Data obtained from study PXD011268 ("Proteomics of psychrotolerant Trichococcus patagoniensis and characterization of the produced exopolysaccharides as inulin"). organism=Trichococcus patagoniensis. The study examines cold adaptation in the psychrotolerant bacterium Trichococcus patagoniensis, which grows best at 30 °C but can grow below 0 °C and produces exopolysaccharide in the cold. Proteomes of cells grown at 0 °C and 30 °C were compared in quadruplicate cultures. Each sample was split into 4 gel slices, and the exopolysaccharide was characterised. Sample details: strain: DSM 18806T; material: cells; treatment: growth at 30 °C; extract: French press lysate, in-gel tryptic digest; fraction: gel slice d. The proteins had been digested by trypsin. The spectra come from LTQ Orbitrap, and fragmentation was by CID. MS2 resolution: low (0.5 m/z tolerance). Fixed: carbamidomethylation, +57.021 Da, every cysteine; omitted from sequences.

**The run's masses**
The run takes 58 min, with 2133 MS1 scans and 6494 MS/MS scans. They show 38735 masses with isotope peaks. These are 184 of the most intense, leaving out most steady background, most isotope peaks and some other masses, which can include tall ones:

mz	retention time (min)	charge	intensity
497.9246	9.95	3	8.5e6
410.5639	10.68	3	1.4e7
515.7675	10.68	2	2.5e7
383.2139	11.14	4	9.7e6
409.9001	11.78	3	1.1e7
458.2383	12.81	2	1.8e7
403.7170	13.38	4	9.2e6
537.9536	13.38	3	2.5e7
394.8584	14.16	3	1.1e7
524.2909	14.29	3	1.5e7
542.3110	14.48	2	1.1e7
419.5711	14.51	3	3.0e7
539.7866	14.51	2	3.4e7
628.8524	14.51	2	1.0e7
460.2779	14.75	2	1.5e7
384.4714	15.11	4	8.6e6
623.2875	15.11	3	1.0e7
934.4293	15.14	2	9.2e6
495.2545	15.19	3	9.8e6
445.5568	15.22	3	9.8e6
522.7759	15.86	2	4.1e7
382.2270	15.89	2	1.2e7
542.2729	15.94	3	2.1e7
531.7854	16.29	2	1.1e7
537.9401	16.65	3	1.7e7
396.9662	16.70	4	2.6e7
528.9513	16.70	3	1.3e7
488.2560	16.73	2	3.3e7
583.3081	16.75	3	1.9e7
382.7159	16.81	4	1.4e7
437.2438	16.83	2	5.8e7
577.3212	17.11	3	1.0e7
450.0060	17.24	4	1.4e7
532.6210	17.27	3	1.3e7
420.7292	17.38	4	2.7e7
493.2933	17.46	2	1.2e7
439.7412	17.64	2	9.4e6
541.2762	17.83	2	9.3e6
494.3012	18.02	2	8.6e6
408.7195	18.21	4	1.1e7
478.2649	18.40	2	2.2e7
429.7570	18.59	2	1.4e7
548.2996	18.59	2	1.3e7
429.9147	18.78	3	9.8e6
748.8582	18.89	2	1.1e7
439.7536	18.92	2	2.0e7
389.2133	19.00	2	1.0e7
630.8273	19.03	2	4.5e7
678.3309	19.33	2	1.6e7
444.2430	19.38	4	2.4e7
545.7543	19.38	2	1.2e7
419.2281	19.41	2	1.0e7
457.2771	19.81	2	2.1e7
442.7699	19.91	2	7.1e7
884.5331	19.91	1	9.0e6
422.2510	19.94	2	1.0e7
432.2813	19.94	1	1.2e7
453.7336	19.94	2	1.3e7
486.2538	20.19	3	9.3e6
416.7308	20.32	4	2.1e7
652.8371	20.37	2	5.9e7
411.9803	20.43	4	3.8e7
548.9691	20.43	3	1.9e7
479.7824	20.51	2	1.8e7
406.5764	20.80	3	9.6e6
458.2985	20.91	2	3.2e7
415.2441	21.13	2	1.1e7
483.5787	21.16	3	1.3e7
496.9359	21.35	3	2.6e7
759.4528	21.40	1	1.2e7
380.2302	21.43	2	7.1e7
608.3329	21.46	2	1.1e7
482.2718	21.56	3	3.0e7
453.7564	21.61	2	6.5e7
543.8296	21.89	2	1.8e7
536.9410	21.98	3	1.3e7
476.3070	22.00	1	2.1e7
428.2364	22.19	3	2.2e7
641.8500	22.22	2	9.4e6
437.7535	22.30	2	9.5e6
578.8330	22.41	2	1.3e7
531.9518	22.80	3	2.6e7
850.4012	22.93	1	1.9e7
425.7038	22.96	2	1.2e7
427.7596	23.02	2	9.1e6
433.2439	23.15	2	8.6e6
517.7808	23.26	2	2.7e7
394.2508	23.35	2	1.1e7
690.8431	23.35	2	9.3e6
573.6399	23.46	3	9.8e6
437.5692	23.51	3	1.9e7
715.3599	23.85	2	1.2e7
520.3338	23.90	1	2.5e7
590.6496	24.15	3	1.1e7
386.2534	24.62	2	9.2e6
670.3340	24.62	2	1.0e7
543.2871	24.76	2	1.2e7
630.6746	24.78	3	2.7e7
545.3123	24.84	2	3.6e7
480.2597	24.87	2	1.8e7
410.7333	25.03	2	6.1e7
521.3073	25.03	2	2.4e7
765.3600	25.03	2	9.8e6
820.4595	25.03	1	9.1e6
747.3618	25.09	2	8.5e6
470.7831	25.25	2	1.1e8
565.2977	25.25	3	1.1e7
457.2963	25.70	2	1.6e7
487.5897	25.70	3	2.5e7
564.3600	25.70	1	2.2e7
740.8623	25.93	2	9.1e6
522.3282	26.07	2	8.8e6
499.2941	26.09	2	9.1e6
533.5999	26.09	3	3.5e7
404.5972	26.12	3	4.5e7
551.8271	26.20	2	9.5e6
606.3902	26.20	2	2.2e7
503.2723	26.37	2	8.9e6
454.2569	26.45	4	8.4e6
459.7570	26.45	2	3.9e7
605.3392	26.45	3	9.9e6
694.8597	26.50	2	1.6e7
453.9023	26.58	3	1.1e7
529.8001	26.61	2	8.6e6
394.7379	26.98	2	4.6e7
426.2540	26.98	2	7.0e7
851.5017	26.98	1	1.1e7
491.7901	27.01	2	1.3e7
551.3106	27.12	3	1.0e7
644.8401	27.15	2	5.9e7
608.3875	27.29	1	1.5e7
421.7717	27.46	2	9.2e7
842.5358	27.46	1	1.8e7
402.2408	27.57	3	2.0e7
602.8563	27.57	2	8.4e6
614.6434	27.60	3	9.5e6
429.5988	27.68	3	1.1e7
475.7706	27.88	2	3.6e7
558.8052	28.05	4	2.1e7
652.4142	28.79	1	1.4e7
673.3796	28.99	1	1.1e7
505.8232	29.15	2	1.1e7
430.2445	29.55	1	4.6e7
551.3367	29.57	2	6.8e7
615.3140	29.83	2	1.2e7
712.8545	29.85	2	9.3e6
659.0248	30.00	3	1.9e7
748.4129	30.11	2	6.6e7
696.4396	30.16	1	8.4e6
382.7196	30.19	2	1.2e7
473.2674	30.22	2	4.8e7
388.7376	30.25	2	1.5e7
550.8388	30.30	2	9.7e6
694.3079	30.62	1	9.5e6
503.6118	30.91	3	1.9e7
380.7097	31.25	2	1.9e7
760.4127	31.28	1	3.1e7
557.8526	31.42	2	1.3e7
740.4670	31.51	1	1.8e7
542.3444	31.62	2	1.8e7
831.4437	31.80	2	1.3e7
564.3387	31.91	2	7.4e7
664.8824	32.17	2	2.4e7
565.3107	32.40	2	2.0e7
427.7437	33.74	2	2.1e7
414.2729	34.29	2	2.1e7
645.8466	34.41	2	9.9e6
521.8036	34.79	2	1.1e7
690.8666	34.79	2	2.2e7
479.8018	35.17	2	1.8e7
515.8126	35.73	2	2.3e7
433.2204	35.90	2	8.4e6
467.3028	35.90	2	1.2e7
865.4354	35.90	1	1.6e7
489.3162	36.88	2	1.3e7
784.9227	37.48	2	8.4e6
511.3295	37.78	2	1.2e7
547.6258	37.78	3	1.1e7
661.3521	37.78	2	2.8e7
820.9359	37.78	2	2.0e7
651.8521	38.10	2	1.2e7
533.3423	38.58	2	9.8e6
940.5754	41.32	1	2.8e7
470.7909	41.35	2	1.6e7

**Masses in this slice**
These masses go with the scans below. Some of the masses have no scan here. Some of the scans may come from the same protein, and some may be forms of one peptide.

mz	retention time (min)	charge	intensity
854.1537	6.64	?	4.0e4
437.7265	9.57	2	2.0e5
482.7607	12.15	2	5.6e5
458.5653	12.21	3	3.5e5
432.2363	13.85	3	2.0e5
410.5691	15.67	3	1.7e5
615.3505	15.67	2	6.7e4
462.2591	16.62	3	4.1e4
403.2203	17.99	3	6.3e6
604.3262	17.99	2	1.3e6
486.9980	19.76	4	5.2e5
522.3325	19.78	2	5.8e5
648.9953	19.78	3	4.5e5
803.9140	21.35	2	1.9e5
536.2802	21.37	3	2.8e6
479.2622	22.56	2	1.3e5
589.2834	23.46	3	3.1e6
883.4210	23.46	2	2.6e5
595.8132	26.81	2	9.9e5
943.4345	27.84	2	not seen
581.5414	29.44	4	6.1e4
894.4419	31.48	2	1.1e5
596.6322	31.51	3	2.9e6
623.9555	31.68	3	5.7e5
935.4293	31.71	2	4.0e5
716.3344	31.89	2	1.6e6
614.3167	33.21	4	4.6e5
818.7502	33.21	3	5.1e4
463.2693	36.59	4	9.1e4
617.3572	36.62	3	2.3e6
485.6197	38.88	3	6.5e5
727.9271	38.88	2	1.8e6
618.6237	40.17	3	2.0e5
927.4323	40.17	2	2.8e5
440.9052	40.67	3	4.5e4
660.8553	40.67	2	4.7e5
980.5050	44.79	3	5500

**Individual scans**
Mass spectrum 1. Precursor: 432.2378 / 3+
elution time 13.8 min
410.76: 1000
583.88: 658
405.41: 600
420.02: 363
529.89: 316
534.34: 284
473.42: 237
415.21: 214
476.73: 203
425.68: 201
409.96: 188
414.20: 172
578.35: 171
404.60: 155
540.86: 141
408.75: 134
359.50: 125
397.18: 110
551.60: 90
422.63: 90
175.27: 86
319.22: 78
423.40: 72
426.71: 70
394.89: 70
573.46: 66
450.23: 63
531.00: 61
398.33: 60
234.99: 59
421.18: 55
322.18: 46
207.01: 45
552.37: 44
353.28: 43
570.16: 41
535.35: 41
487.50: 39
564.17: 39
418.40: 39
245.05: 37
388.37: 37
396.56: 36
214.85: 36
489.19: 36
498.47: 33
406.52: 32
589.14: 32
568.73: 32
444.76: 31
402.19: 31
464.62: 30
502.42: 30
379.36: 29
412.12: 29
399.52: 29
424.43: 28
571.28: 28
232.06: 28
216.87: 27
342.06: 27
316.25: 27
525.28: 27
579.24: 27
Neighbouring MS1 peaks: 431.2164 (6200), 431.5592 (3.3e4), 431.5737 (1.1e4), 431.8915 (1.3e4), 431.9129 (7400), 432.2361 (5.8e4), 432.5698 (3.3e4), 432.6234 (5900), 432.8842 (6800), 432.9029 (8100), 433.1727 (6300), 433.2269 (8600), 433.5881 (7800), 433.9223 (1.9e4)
Fragment annotation:
175.27,y1
322.18,y2
359.50,b6++
414.20,b7-H2O++
420.02,y6++
450.23,y3
476.73,y7++
534.34,y8++
578.35,y4
579.24,y4 M+1
583.88,y9++
Proposed peptide: KVDNIM(ox)KQFR
Assignment confidence: 0.99
Source protein: DNA-directed RNA polymerase subunit beta' (rpoC, A0A2T5IJC0)

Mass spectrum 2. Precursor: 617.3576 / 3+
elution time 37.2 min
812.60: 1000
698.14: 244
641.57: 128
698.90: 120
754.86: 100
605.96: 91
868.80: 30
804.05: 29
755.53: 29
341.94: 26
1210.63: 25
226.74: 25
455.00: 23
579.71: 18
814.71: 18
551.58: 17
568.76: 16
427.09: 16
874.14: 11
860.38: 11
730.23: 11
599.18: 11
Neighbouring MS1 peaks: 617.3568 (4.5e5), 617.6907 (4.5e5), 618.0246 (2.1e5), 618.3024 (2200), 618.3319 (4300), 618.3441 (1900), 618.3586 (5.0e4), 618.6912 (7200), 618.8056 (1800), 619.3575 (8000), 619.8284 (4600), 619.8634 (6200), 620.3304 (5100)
Fragment annotation:
226.74,b2
341.94,b3
455.00,b4
605.96,y10++
641.57,y11++
698.14,y12++
754.86,y13++
804.05,y14-NH3++
812.60,y14++
868.80,y15++
1210.63,y10
Proposed peptide: LLDLNAPNIIVQNEKR
Assignment confidence: 0.90
Source protein: DNA-directed RNA polymerase subunit beta' (rpoC, A0A2T5IJC0)

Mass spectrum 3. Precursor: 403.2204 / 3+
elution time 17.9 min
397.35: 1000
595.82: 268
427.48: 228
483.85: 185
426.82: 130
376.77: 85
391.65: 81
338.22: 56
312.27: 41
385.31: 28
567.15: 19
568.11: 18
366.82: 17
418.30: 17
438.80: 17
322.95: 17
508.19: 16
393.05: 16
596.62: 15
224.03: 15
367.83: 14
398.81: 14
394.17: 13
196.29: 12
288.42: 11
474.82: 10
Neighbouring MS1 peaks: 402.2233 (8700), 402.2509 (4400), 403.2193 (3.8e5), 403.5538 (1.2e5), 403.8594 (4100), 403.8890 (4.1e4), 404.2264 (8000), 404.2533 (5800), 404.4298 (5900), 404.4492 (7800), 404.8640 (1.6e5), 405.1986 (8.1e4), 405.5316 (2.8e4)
Fragment annotation:
312.27,y4++
376.77,y5++
397.35,parent-H2O+++
426.82,b7-H2O++
427.48,y6++
483.85,y7++
Proposed peptide: QLLTEREYR
Assignment confidence: 0.99
Source protein: DNA-directed RNA polymerase subunit beta' (rpoC, A0A2T5IJC0)

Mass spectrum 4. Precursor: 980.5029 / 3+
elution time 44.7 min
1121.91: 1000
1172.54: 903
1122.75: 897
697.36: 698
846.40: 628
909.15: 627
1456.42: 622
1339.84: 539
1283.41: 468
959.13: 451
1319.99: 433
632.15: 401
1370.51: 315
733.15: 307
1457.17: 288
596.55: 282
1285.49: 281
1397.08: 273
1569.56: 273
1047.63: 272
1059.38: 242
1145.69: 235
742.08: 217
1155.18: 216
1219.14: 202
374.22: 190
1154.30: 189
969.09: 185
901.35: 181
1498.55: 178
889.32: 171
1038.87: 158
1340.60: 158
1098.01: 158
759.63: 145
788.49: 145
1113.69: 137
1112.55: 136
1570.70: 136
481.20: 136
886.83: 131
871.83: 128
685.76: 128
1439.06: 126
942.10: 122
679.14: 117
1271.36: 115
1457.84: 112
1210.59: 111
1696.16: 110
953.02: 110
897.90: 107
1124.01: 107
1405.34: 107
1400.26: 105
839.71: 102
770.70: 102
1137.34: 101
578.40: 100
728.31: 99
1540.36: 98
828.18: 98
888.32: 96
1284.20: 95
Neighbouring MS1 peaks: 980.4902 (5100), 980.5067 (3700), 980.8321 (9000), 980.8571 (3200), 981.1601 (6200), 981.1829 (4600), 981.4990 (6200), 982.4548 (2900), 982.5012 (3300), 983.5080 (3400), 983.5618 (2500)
Fragment annotation:
374.22,y3
632.15,y5
679.14,b7-H2O
685.76,b13++
697.36,b7
728.31,y6-NH3
733.15,b14-H2O++
742.08,b14++
770.70,b15++
828.18,b16++ or y7-H2O
846.40,y7
909.15,b17++
959.13,y8
1047.63,b19++
1098.01,b20++
1121.91,y19++
1154.30,b21++
1172.54,y20++
1219.14,b22++
1271.36,b12
1283.41,b23++
1285.49,y10
1319.99,y23++
1339.84,b24++
1370.51,b13
1397.08,b25++
1456.42,y12
1569.56,y13
1570.70,y13 M+1
Proposed peptide: DGKPVVTPSQDM(ox)VLGNYYLTLEEINK
Assignment confidence: 0.99
Source protein: DNA-directed RNA polymerase subunit beta' (rpoC, A0A2T5IJC0)

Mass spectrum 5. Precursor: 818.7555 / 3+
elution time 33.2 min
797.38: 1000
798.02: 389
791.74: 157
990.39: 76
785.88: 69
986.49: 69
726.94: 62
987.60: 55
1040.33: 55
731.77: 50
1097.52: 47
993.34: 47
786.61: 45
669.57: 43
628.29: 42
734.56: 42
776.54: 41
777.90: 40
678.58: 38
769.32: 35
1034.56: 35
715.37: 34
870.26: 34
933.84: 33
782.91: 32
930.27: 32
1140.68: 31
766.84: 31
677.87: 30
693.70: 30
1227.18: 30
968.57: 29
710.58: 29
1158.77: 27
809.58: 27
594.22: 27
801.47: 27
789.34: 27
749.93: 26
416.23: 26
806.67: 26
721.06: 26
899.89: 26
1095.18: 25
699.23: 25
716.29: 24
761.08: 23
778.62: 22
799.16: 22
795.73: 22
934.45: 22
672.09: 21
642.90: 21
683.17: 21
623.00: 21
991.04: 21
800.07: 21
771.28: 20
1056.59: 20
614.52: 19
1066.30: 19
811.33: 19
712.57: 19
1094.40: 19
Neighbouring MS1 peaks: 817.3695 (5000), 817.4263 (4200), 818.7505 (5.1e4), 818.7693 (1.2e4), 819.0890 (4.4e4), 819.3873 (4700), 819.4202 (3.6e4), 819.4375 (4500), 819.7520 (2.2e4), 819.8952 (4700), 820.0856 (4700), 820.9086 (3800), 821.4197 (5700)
Fragment annotation:
416.23,y3
628.29,y5
715.37,y6
986.49,y9
987.60,y9 M+1
993.34,b8
1097.52,y19++
Proposed peptide: M(ox)IDVNKFESM(ox)QISLASPDKIR
Assignment confidence: 0.99
Source protein: DNA-directed RNA polymerase subunit beta' (rpoC, A0A2T5IJC0)

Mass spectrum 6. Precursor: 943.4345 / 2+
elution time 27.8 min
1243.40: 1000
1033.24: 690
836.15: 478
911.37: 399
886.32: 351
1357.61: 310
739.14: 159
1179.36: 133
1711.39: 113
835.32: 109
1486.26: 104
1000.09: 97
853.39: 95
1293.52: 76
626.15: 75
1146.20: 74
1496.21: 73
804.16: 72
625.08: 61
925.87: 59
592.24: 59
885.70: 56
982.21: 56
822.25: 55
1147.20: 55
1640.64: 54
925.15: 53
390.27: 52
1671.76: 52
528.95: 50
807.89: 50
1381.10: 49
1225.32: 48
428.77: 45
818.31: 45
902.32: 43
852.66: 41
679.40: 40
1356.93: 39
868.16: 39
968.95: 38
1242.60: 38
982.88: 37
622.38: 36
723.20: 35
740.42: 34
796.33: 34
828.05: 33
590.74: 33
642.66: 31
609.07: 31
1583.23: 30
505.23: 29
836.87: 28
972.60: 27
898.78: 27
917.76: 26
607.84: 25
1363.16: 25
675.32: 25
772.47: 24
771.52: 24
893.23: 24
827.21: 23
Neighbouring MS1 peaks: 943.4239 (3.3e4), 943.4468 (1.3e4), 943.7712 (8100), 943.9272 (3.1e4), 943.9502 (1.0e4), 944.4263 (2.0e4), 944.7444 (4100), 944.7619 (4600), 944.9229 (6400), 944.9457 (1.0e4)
Fragment annotation:
505.23,y5
528.95,b5
592.24,y6
625.08,b6-H2O
626.15,b6-NH3
723.20,b7-NH3
739.14,y7
807.89,y14++
835.32,b8-H2O
836.15,y15++
853.39,b8
868.16,y8-H2O
886.32,y8
982.21,b9-H2O
1000.09,b9
1033.24,y9
1146.20,y10
1225.32,y11-H2O
1243.40,y11
1357.61,y12
1486.26,y13
1640.64,b15
1711.39,b16
Proposed peptide: TLGQENPIFM(ox)M(ox)SDSGAR
Assignment confidence: 0.99
Source protein: DNA-directed RNA polymerase subunit beta' (rpoC, A0A2T5IJC0)

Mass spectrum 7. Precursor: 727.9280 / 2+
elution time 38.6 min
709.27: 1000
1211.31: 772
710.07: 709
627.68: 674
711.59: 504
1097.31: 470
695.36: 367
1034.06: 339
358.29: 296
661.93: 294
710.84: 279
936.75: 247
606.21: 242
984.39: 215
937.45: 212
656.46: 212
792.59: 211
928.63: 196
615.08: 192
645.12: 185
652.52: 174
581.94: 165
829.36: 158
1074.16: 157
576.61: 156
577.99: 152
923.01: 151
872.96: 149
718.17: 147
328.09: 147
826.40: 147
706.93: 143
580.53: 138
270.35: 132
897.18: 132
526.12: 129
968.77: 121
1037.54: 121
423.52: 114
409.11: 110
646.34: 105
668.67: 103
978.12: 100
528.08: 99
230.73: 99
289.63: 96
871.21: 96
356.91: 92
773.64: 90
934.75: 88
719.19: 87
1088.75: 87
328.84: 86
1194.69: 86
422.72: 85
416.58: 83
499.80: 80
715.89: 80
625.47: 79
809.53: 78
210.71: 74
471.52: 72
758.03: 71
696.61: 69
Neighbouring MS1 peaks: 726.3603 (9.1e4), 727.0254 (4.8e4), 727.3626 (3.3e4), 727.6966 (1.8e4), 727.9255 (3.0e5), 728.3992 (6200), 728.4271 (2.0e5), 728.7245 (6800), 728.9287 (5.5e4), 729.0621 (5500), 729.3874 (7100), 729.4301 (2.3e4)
Fragment annotation:
826.40,y7
871.21,b8
897.18,y8
984.39,b9
1097.31,b10
1211.31,b11
Proposed peptide: LLM(ox)LAAQNILNPK
Assignment confidence: 0.99
Source protein: DNA-directed RNA polymerase subunit beta' (rpoC, A0A2T5IJC0)

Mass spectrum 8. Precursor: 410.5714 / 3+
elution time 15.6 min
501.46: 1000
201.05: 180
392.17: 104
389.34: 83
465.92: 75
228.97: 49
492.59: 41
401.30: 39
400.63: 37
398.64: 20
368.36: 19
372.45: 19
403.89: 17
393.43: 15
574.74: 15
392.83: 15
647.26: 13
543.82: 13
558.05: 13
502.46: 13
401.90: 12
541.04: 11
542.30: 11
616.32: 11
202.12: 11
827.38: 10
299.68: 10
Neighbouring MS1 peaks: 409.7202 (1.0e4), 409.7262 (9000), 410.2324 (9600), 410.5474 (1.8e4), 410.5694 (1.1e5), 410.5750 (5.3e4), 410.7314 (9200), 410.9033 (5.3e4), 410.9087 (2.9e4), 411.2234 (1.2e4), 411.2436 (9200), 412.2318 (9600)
Fragment annotation:
201.05,a2
228.97,b2
465.92,y8++
501.46,y9++
Proposed peptide: DIASNIKNAKR
Assignment confidence: 0.90
Source protein: DNA-directed RNA polymerase subunit beta' (rpoC, A0A2T5IJC0)

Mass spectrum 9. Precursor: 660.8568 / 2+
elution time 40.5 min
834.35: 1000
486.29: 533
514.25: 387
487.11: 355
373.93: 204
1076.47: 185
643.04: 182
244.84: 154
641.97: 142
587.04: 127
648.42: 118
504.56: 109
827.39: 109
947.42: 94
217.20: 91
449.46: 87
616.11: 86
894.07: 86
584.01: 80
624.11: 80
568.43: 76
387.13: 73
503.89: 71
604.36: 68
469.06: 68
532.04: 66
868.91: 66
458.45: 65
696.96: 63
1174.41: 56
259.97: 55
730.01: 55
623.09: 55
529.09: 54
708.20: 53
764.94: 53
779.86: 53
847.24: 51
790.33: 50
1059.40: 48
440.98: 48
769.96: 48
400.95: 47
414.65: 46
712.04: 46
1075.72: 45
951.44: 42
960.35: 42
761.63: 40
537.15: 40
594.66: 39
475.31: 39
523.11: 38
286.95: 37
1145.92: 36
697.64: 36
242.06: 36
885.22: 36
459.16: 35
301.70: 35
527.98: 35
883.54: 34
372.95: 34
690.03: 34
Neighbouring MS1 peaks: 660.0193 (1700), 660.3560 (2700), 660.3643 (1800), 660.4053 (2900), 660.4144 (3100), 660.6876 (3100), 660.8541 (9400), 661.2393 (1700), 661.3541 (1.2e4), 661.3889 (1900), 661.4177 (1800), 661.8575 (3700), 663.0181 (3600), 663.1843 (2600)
Fragment annotation:
217.20,a2
244.84,b2
373.93,b3
459.16,a4
469.06,b4-H2O
523.11,y4
584.01,b5
624.11,y5
834.35,y7
885.22,b8
947.42,y8
1059.40,y9-NH3
1076.47,y9
Proposed peptide: IMELPITSNFR
Assignment confidence: 0.99
Source protein: DNA-directed RNA polymerase subunit beta' (rpoC, A0A2T5IJC0)

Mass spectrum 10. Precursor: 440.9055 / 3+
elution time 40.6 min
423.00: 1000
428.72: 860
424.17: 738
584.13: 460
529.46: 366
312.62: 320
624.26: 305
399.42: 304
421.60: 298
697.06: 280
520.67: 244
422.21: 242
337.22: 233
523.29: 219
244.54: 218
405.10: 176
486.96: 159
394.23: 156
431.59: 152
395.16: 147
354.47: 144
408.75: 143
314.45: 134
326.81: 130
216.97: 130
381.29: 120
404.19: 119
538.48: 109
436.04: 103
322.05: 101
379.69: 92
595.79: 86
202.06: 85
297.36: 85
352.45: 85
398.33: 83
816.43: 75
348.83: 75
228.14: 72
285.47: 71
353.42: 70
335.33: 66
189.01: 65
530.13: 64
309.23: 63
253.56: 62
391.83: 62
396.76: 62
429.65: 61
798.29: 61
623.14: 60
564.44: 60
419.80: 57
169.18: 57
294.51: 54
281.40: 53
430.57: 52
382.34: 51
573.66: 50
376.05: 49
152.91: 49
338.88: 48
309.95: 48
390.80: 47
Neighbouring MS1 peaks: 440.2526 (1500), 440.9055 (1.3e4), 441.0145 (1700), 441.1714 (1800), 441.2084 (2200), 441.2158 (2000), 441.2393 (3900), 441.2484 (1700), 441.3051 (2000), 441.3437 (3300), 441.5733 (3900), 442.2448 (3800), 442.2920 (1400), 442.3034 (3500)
Same neutral mass as scan 9, in a different charge state and at about the same time. The peaks in common include scan 9's b5, y4 and y5.
Fragment annotation:
216.97,a2
312.62,y5++
322.05,y2
399.42,b7++
408.75,y7-H2O++
436.04,y3
486.96,b4
523.29,y4
573.66,b10++
584.13,b5
624.26,y5
697.06,b6
798.29,b7
Proposed peptide: IMELPITSNFR
Assignment confidence: 0.99
Source protein: DNA-directed RNA polymerase subunit beta' (rpoC, A0A2T5IJC0)

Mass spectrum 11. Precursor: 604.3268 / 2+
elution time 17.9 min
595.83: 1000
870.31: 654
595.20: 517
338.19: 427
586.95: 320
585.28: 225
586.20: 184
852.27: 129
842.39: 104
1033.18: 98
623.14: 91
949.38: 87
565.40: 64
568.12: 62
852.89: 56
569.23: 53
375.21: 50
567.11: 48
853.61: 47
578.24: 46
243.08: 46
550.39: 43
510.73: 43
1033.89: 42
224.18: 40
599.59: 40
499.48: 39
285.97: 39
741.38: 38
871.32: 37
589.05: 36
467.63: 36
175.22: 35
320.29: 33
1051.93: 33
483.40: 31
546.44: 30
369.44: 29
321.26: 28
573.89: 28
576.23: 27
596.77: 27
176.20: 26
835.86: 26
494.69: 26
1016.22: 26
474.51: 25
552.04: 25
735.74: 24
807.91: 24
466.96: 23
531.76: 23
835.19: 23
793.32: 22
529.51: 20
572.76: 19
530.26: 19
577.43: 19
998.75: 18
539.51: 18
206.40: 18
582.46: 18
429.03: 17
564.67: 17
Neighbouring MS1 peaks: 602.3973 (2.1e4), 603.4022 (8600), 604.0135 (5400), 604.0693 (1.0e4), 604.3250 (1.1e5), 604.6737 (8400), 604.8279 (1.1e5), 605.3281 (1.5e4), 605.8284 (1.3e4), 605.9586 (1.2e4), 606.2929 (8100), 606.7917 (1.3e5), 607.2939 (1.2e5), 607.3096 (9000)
Fragment annotation:
175.22,y1
224.18,b2-H2O
338.19,y2
585.28,b5
595.20,parent-H2O++
623.14,y4
741.38,b6
842.39,a7
852.27,b7-H2O
870.31,b7
871.32,b7 M+1
949.38,y7-NH3
Proposed peptide: QLLTEREYR
Assignment confidence: 0.98
Source protein: DNA-directed RNA polymerase subunit beta' (rpoC, A0A2T5IJC0)

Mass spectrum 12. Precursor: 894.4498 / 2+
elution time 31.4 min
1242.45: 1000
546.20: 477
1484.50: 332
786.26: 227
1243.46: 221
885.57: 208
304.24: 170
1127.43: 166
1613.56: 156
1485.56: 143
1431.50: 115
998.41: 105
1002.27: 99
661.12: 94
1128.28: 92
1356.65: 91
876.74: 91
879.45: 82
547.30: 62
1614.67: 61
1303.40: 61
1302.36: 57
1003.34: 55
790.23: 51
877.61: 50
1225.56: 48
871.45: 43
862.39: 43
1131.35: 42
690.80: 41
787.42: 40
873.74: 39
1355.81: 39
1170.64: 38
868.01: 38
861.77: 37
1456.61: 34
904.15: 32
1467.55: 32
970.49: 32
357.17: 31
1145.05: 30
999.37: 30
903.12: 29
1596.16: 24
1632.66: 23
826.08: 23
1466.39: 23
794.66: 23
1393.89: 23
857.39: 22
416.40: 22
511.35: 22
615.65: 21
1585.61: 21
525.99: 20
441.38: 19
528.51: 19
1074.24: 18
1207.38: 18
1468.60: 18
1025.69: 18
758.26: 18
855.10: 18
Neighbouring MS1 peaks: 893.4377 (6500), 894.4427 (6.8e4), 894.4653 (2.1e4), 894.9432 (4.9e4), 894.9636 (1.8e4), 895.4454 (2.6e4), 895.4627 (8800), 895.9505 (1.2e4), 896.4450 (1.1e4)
Fragment annotation:
304.24,y2
357.17,b3
525.99,b5-NH3
546.20,y4
547.30,y4 M+1
661.12,y5
786.26,b7
787.42,b7 M+1
790.23,y6
857.39,a8
885.57,parent-H2O++
903.12,y7
970.49,a9
998.41,b9
999.37,b9 M+1
1002.27,y8
1003.34,y8 M+1
1127.43,b10
1128.28,b10 M+1
1131.35,y9
1225.56,b11-NH3
1242.45,b11
1243.46,b11 M+1
1302.36,y11
1431.50,y12
1456.61,a13
1467.55,b13-NH3
1468.60,b13-NH3 M+1
1484.50,b13
1485.56,b13 M+1
1585.61,a14
1613.56,b14
1614.67,b14 M+1
Proposed peptide: SIREGNEVIEDLEER
Assignment confidence: 0.99
Source protein: DNA-directed RNA polymerase subunit beta' (rpoC, A0A2T5IJC0)

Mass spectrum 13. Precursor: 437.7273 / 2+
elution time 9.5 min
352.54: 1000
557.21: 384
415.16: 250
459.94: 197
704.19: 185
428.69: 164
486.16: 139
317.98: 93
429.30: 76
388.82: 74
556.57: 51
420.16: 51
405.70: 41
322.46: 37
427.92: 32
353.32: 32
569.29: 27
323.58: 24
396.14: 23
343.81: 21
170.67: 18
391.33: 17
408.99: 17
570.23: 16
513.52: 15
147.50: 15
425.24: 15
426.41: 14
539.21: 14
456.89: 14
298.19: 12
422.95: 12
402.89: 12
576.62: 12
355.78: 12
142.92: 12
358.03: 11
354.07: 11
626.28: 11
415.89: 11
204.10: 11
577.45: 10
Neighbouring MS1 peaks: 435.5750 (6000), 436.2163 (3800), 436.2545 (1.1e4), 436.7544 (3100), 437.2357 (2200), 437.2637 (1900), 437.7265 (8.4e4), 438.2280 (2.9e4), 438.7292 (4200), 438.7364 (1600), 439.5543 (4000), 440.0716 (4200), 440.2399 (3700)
Fragment annotation:
317.98,b3 or y3
352.54,y7++
415.16,y4
428.69,parent-H2O++
459.94,b5
486.16,y5
557.21,y6
704.19,y7
Proposed peptide: GLM(ox)AAPNGK
Assignment confidence: 0.99
Source protein: DNA-directed RNA polymerase subunit beta' (rpoC, A0A2T5IJC0)

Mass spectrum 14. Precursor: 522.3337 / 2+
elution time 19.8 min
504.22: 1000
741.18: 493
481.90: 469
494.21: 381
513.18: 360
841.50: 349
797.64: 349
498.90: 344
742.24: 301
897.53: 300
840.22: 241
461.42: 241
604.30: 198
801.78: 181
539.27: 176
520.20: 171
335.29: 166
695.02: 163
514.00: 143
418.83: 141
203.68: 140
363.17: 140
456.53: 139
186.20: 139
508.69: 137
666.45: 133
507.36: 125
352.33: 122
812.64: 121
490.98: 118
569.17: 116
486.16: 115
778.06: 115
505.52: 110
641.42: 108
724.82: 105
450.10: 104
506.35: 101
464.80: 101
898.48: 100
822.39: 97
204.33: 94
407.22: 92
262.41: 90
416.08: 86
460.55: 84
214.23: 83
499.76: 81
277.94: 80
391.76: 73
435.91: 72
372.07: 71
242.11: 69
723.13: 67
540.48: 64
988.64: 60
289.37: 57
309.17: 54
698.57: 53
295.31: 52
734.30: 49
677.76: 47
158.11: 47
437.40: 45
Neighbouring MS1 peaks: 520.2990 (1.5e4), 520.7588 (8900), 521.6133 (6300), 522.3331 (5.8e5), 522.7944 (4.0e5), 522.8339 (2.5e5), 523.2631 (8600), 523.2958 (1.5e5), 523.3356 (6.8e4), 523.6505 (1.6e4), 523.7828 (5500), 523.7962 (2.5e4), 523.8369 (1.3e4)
Fragment annotation:
309.17,b3-H2O
494.21,y9++
513.18,parent-H2O++
539.27,b5
604.30,y6
723.13,b7-H2O
741.18,b7
742.24,b7 M+1
822.39,b8-H2O
840.22,b8
897.53,b9
898.48,b9 M+1
Proposed peptide: GRLLVTTVGK
Assignment confidence: 0.98
Source protein: DNA-directed RNA polymerase subunit beta' (rpoC, A0A2T5IJC0)

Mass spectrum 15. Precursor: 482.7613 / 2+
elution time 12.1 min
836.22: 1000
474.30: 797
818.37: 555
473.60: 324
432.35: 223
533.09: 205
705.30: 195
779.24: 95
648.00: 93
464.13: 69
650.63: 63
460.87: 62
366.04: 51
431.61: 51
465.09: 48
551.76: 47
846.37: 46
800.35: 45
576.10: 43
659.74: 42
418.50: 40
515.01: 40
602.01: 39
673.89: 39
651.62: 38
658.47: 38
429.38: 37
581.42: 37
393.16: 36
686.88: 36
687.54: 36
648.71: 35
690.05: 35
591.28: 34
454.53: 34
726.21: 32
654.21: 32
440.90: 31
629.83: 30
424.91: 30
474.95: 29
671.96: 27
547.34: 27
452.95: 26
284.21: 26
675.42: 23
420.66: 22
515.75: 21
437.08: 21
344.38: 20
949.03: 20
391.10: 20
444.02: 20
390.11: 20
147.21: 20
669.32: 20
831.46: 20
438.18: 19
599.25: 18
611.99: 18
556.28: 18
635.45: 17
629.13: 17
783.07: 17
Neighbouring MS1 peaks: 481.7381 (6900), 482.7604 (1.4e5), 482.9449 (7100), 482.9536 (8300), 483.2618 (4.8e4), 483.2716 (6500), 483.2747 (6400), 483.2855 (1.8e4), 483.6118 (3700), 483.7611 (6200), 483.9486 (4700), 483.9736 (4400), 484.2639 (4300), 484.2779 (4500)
Fragment annotation:
432.35,y4
473.60,parent-H2O++
533.09,b5
547.34,y5
648.00,y6
705.30,b7
779.24,y7
800.35,b8-H2O
818.37,b8
836.22,y8
Proposed peptide: KGMTDTALK
Assignment confidence: 0.99
Source protein: DNA-directed RNA polymerase subunit beta' (rpoC, A0A2T5IJC0)

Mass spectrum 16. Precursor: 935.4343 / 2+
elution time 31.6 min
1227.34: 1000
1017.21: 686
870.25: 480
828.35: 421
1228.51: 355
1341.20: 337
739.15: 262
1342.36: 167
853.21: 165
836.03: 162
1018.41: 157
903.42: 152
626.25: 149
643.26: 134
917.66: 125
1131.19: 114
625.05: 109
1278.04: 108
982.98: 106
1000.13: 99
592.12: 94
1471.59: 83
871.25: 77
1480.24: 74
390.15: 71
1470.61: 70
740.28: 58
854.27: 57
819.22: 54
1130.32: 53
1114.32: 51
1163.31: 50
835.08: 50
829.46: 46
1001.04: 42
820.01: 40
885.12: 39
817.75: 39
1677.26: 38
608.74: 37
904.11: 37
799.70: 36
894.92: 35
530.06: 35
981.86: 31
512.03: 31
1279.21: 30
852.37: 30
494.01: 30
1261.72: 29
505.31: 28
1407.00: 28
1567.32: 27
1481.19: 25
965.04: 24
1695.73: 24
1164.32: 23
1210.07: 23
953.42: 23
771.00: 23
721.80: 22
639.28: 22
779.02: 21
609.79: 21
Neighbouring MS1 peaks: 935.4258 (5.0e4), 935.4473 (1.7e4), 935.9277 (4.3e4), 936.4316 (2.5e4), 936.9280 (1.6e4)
Against scan 6, the neutral mass is about 16.00 Da lighter. Shared peaks include that scan's b8, y6 and y7. Shifted by that mass: that scan's b16 to 1695.73, y8 to 870.25, y9 to 1017.21, y10 to 1130.32, y11 to 1227.34.
Fragment annotation:
390.15,y4
512.03,b5-NH3
592.12,y6
625.05,b6-H2O
626.25,b6-NH3
643.26,b6
739.15,y7
799.70,y14++
828.35,y15++
836.03,b8-NH3
853.21,b8
854.27,b8 M+1
870.25,y8
871.25,y8 M+1
1000.13,b9 or y9-NH3
1017.21,y9
1018.41,y9 M+1
1114.32,b10-NH3
1130.32,y10
1131.19,b10
1227.34,y11
1228.51,y11 M+1
1341.20,y12
1342.36,y12 M+1
1470.61,y13
1567.32,b14
1695.73,b16
Proposed peptide: TLGQENPIFMM(ox)SDSGAR
Assignment confidence: 0.99
Source protein: DNA-directed RNA polymerase subunit beta' (rpoC, A0A2T5IJC0)

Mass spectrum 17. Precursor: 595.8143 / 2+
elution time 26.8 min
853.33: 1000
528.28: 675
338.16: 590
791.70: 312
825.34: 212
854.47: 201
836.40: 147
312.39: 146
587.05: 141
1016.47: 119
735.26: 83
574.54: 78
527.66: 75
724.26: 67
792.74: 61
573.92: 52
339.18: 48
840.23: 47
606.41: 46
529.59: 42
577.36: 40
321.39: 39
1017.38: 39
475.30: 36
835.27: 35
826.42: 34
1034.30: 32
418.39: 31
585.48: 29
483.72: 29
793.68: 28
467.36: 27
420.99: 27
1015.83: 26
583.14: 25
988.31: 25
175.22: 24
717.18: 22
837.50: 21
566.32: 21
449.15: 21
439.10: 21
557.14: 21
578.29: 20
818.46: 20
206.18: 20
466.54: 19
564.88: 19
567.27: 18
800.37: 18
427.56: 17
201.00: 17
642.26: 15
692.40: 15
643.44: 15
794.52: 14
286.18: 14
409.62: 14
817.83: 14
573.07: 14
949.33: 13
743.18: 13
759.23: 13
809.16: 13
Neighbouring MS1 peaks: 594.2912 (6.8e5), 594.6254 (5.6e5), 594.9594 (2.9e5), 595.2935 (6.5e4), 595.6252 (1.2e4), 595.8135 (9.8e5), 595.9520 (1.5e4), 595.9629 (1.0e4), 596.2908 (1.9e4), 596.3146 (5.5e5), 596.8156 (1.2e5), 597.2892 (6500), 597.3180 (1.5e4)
Fragment annotation:
312.39,y4++
338.16,y2 or b3
439.10,b4
449.15,y3-H2O
483.72,y7++
587.05,parent-H2O++
724.26,b6
735.26,y5-NH3
825.34,a7
836.40,b7-NH3
837.50,b7-NH3 M+1
853.33,y6
854.47,y6 M+1
1016.47,b8
1017.38,b8 M+1
Proposed peptide: (pyro)-QLLTEREYR
Assignment confidence: 0.99
Source protein: DNA-directed RNA polymerase subunit beta' (rpoC, A0A2T5IJC0)

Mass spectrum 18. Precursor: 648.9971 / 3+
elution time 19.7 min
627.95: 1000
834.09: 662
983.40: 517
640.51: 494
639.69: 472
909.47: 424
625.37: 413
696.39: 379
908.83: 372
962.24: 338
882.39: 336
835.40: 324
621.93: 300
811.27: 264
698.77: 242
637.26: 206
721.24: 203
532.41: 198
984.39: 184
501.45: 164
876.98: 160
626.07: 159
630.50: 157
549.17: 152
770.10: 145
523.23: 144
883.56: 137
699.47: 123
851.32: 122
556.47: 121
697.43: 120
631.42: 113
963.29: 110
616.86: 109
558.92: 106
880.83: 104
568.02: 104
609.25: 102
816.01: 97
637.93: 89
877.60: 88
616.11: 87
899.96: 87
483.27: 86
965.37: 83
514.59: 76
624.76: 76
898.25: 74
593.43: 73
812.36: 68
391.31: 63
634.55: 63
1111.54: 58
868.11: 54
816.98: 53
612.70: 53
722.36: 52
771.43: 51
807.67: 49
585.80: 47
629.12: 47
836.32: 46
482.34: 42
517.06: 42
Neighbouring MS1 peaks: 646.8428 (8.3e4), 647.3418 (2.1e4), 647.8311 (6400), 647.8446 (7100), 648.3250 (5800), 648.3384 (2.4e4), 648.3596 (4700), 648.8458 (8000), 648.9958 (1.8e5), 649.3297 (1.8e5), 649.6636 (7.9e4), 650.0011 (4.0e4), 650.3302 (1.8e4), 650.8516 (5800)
Fragment annotation:
523.23,b10-H2O++
532.41,b10++
549.17,b5
556.47,y10++
558.92,b11-H2O++
568.02,b11++
609.25,y5
612.70,y11++
625.37,b12++
696.39,y6
698.77,y13++
721.24,b7
722.36,b7 M+1
811.27,y7
812.36,y7 M+1
835.40,b16++
876.98,b17-H2O++
880.83,y16++
882.39,y8
883.56,y8 M+1
908.83,y17++
965.37,y9-H2O
983.40,y9
984.39,y9 M+1
1111.54,y10
Proposed peptide: KGM(ox)TDTALKTADSGYLTR
Assignment confidence: 0.99
Source protein: DNA-directed RNA polymerase subunit beta' (rpoC, A0A2T5IJC0)

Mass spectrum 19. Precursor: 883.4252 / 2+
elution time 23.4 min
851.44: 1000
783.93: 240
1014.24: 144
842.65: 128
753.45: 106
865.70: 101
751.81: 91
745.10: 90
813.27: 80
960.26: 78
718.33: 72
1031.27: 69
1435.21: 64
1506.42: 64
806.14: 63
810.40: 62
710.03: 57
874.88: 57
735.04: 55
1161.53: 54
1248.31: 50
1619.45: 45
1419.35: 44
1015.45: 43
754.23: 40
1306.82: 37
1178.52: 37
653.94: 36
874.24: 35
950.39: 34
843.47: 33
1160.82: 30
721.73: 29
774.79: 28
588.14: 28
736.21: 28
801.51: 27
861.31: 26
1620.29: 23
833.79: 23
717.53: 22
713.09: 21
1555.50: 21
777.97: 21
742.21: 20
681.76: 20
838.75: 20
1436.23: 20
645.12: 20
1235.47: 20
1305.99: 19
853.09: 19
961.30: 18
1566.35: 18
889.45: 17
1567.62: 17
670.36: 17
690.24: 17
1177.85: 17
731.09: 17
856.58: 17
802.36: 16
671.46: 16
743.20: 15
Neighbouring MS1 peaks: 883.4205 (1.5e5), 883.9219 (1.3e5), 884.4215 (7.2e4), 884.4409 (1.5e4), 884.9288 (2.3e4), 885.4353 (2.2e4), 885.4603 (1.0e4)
Fragment annotation:
745.10,b15-NH3++ or b15-H2O++
753.45,b15++
783.93,y15++
806.14,y8
874.24,parent-H2O++
960.26,b9
961.30,b9 M+1
1014.24,y10
1031.27,b10
1248.31,y12
1419.35,y14
1435.21,b14
1436.23,b14 M+1
1506.42,b15
1619.45,b16
1620.29,b16 M+1
Proposed peptide: AQFGNSFHAAM(ox)GAEAIK
Assignment confidence: 0.99
Source protein: DNA-directed RNA polymerase subunit beta' (rpoC, A0A2T5IJC0)

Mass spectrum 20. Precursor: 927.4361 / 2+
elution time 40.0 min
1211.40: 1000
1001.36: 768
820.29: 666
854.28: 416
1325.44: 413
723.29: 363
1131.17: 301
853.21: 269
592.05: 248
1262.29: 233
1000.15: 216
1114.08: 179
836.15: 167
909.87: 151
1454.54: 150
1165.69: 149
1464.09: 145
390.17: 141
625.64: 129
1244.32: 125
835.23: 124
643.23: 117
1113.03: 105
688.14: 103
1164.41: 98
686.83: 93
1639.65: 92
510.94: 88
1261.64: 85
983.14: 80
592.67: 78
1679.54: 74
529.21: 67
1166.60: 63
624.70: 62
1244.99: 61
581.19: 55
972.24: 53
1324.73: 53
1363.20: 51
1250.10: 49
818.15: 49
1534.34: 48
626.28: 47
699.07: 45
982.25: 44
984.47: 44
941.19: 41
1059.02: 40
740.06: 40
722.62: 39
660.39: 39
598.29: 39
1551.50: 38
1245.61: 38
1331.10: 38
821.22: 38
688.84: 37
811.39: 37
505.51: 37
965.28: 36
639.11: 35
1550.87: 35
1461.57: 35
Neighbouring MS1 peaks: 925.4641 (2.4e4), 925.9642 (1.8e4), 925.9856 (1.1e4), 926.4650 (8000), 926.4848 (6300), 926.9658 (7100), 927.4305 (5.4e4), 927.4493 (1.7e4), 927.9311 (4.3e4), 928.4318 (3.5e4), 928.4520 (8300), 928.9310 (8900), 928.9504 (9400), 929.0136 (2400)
Against scan 16, the neutral mass is about 16.00 Da lighter. Recurring here: scan 16's b6, b8, b10, y4 and y6. Shifted by that mass: that scan's b14 to 1551.50, b16 to 1679.54, y7 to 723.29, y8 to 854.28, y9 to 1001.36.
Fragment annotation:
390.17,y4
510.94,b5-H2O
529.21,b5
592.05,y6
626.28,b6-NH3
643.23,b6
723.29,y7
740.06,b7
820.29,y15++
835.23,b8-H2O
836.15,y8-H2O or b8-NH3
853.21,b8
854.28,y8
982.25,b9-H2O
983.14,y9-H2O or b9-NH3
1000.15,b9
1001.36,y9
1131.17,b10
1211.40,y11
1244.32,b11-H2O
1245.61,b11-NH3
1262.29,b11
1325.44,y12
1454.54,y13
1551.50,b14
1639.65,y15
1679.54,b16
Proposed peptide: TLGQENPIFMMSDSGAR
Assignment confidence: 0.99
Source protein: DNA-directed RNA polymerase subunit beta' (rpoC, A0A2T5IJC0)

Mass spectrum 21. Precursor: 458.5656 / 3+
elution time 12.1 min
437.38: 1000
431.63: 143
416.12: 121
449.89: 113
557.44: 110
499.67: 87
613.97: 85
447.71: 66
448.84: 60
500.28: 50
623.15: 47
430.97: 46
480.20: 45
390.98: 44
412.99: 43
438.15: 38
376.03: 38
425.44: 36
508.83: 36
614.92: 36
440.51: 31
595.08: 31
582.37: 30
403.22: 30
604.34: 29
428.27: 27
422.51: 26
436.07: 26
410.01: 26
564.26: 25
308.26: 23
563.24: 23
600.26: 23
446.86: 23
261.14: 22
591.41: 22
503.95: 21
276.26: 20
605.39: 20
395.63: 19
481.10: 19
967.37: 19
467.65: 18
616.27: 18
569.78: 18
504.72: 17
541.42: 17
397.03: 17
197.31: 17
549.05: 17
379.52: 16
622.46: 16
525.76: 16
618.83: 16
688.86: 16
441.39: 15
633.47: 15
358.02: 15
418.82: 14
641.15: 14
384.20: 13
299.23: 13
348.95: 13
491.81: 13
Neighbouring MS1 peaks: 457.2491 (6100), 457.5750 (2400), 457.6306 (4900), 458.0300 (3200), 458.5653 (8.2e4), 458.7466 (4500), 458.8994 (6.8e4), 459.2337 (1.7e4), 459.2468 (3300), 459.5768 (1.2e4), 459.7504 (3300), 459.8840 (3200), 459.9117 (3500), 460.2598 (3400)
Fragment annotation:
261.14,b2
376.03,b3
447.71,b7++
480.20,y4
481.10,y4 M+1
499.67,y8++
557.44,y9++
595.08,y5
613.97,y10++
Proposed peptide: M(ox)LDKM(ox)KDLGYK
Assignment confidence: 0.99
Source protein: DNA-directed RNA polymerase subunit beta' (rpoC, A0A2T5IJC0)

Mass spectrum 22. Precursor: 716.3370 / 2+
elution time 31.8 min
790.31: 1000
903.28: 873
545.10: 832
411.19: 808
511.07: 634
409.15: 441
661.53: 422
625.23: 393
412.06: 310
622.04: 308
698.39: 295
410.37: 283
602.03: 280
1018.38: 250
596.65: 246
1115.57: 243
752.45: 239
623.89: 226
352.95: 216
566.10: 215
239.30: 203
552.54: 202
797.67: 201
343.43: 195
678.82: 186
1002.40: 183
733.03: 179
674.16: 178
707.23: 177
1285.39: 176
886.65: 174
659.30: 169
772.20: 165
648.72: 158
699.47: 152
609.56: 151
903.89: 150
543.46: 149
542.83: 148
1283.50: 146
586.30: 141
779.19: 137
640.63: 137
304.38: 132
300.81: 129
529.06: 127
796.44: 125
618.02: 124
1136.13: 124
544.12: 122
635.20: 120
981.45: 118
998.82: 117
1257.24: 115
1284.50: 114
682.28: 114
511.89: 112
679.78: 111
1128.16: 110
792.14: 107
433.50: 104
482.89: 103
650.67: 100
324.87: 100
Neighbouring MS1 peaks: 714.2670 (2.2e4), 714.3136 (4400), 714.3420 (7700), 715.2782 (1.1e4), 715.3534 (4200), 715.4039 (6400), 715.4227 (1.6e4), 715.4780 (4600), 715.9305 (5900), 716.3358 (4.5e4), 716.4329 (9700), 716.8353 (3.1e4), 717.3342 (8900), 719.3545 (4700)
Relative to scan 12, the neutral mass is about 356.23 Da lighter. Shared peaks include scan 12's y2, y5, y6, y7 and y8.
Fragment annotation:
304.38,y2
511.07,b5-H2O
511.89,b5-H2O M+1
529.06,b5
625.23,b6-NH3
661.53,y5
707.23,parent-H2O++
790.31,y6
903.28,y7
981.45,b9-H2O
1002.40,y8
Proposed peptide: EGNEVIEDLEER
Assignment confidence: 0.99
Source protein: DNA-directed RNA polymerase subunit beta' (rpoC, A0A2T5IJC0)

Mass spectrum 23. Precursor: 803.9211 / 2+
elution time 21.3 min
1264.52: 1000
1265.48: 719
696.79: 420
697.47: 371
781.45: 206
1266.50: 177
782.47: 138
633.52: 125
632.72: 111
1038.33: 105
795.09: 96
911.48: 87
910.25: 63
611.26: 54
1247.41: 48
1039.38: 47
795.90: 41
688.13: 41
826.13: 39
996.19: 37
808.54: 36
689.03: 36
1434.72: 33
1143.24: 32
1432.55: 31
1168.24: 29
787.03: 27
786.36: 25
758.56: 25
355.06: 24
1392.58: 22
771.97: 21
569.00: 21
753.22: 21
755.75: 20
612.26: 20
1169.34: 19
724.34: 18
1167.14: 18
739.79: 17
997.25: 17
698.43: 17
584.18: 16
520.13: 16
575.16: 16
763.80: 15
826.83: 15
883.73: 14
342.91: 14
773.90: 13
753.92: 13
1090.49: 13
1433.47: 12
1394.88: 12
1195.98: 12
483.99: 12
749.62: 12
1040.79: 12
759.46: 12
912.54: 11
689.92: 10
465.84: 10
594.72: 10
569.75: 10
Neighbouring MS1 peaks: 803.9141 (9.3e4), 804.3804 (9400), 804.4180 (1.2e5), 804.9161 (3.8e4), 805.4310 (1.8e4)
Fragment annotation:
569.00,b5
611.26,y4
612.26,y4 M+1
632.72,y10++
696.79,y11++
697.47,b6
698.43,b6 M+1
753.22,y12++
781.45,y6
795.09,parent-H2O++
826.13,b7
910.25,y7
1038.33,y8
1039.38,y8 M+1
1247.41,y10-NH3
1264.52,y10
1265.48,y10 M+1
1392.58,y11
1432.55,b12
1433.47,b12 M+1
Proposed peptide: TLKPEKEGLFCER
Assignment confidence: 0.99
Source protein: DNA-directed RNA polymerase subunit beta' (rpoC, A0A2T5IJC0)

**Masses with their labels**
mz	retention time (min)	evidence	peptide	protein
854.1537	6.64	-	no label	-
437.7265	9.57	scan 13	GLM(ox)AAPNGK	rpoC
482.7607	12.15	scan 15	KGMTDTALK	rpoC
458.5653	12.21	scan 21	M(ox)LDKM(ox)KDLGYK	rpoC
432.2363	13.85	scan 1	KVDNIM(ox)KQFR	rpoC
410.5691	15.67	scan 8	DIASNIKNAKR	rpoC
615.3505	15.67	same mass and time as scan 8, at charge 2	DIASNIKNAKR	rpoC
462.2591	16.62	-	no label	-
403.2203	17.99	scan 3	QLLTEREYR	rpoC
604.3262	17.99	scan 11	QLLTEREYR	rpoC
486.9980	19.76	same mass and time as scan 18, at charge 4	KGM(ox)TDTALKTADSGYLTR	rpoC
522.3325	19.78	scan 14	GRLLVTTVGK	rpoC
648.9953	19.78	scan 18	KGM(ox)TDTALKTADSGYLTR	rpoC
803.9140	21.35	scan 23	TLKPEKEGLFCER	rpoC
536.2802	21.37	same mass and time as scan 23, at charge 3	TLKPEKEGLFCER	rpoC
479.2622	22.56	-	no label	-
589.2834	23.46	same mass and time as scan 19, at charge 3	AQFGNSFHAAM(ox)GAEAIK	rpoC
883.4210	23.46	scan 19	AQFGNSFHAAM(ox)GAEAIK	rpoC
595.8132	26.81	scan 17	(pyro)-QLLTEREYR	rpoC
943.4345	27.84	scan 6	TLGQENPIFM(ox)M(ox)SDSGAR	rpoC
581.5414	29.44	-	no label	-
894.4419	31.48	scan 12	SIREGNEVIEDLEER	rpoC
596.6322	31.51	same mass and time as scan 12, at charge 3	SIREGNEVIEDLEER	rpoC
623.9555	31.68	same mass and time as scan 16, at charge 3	TLGQENPIFMM(ox)SDSGAR	rpoC
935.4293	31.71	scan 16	TLGQENPIFMM(ox)SDSGAR	rpoC
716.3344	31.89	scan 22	EGNEVIEDLEER	rpoC
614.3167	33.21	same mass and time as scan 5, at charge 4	M(ox)IDVNKFESM(ox)QISLASPDKIR	rpoC
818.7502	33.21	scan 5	M(ox)IDVNKFESM(ox)QISLASPDKIR	rpoC
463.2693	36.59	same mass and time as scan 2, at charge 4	LLDLNAPNIIVQNEKR	rpoC
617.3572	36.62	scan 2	LLDLNAPNIIVQNEKR	rpoC
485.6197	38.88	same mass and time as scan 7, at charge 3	LLM(ox)LAAQNILNPK	rpoC
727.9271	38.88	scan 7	LLM(ox)LAAQNILNPK	rpoC
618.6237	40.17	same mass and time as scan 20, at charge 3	TLGQENPIFMMSDSGAR	rpoC
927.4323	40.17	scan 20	TLGQENPIFMMSDSGAR	rpoC
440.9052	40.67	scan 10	IMELPITSNFR	rpoC
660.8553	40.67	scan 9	IMELPITSNFR	rpoC
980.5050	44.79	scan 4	DGKPVVTPSQDM(ox)VLGNYYLTLEEINK	rpoC

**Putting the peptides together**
- Scans 1, 2, 3, 4, 5, 6, 7, 8, 9, 10, 11, 12, 13, 14, 15, 16, 17, 18, 19, 20, 21, 22 and 23: 18 peptides of DNA-directed RNA polymerase subunit beta' (rpoC, A0A2T5IJC0). These scans cover residues 1-21, 38-50, 148-156, 160-176, 271-286, 378-388, 471-509, 555-564, 639-649, 679-688, 719-735, 749-768, 785-802 and 828-842 of its 1214 residues.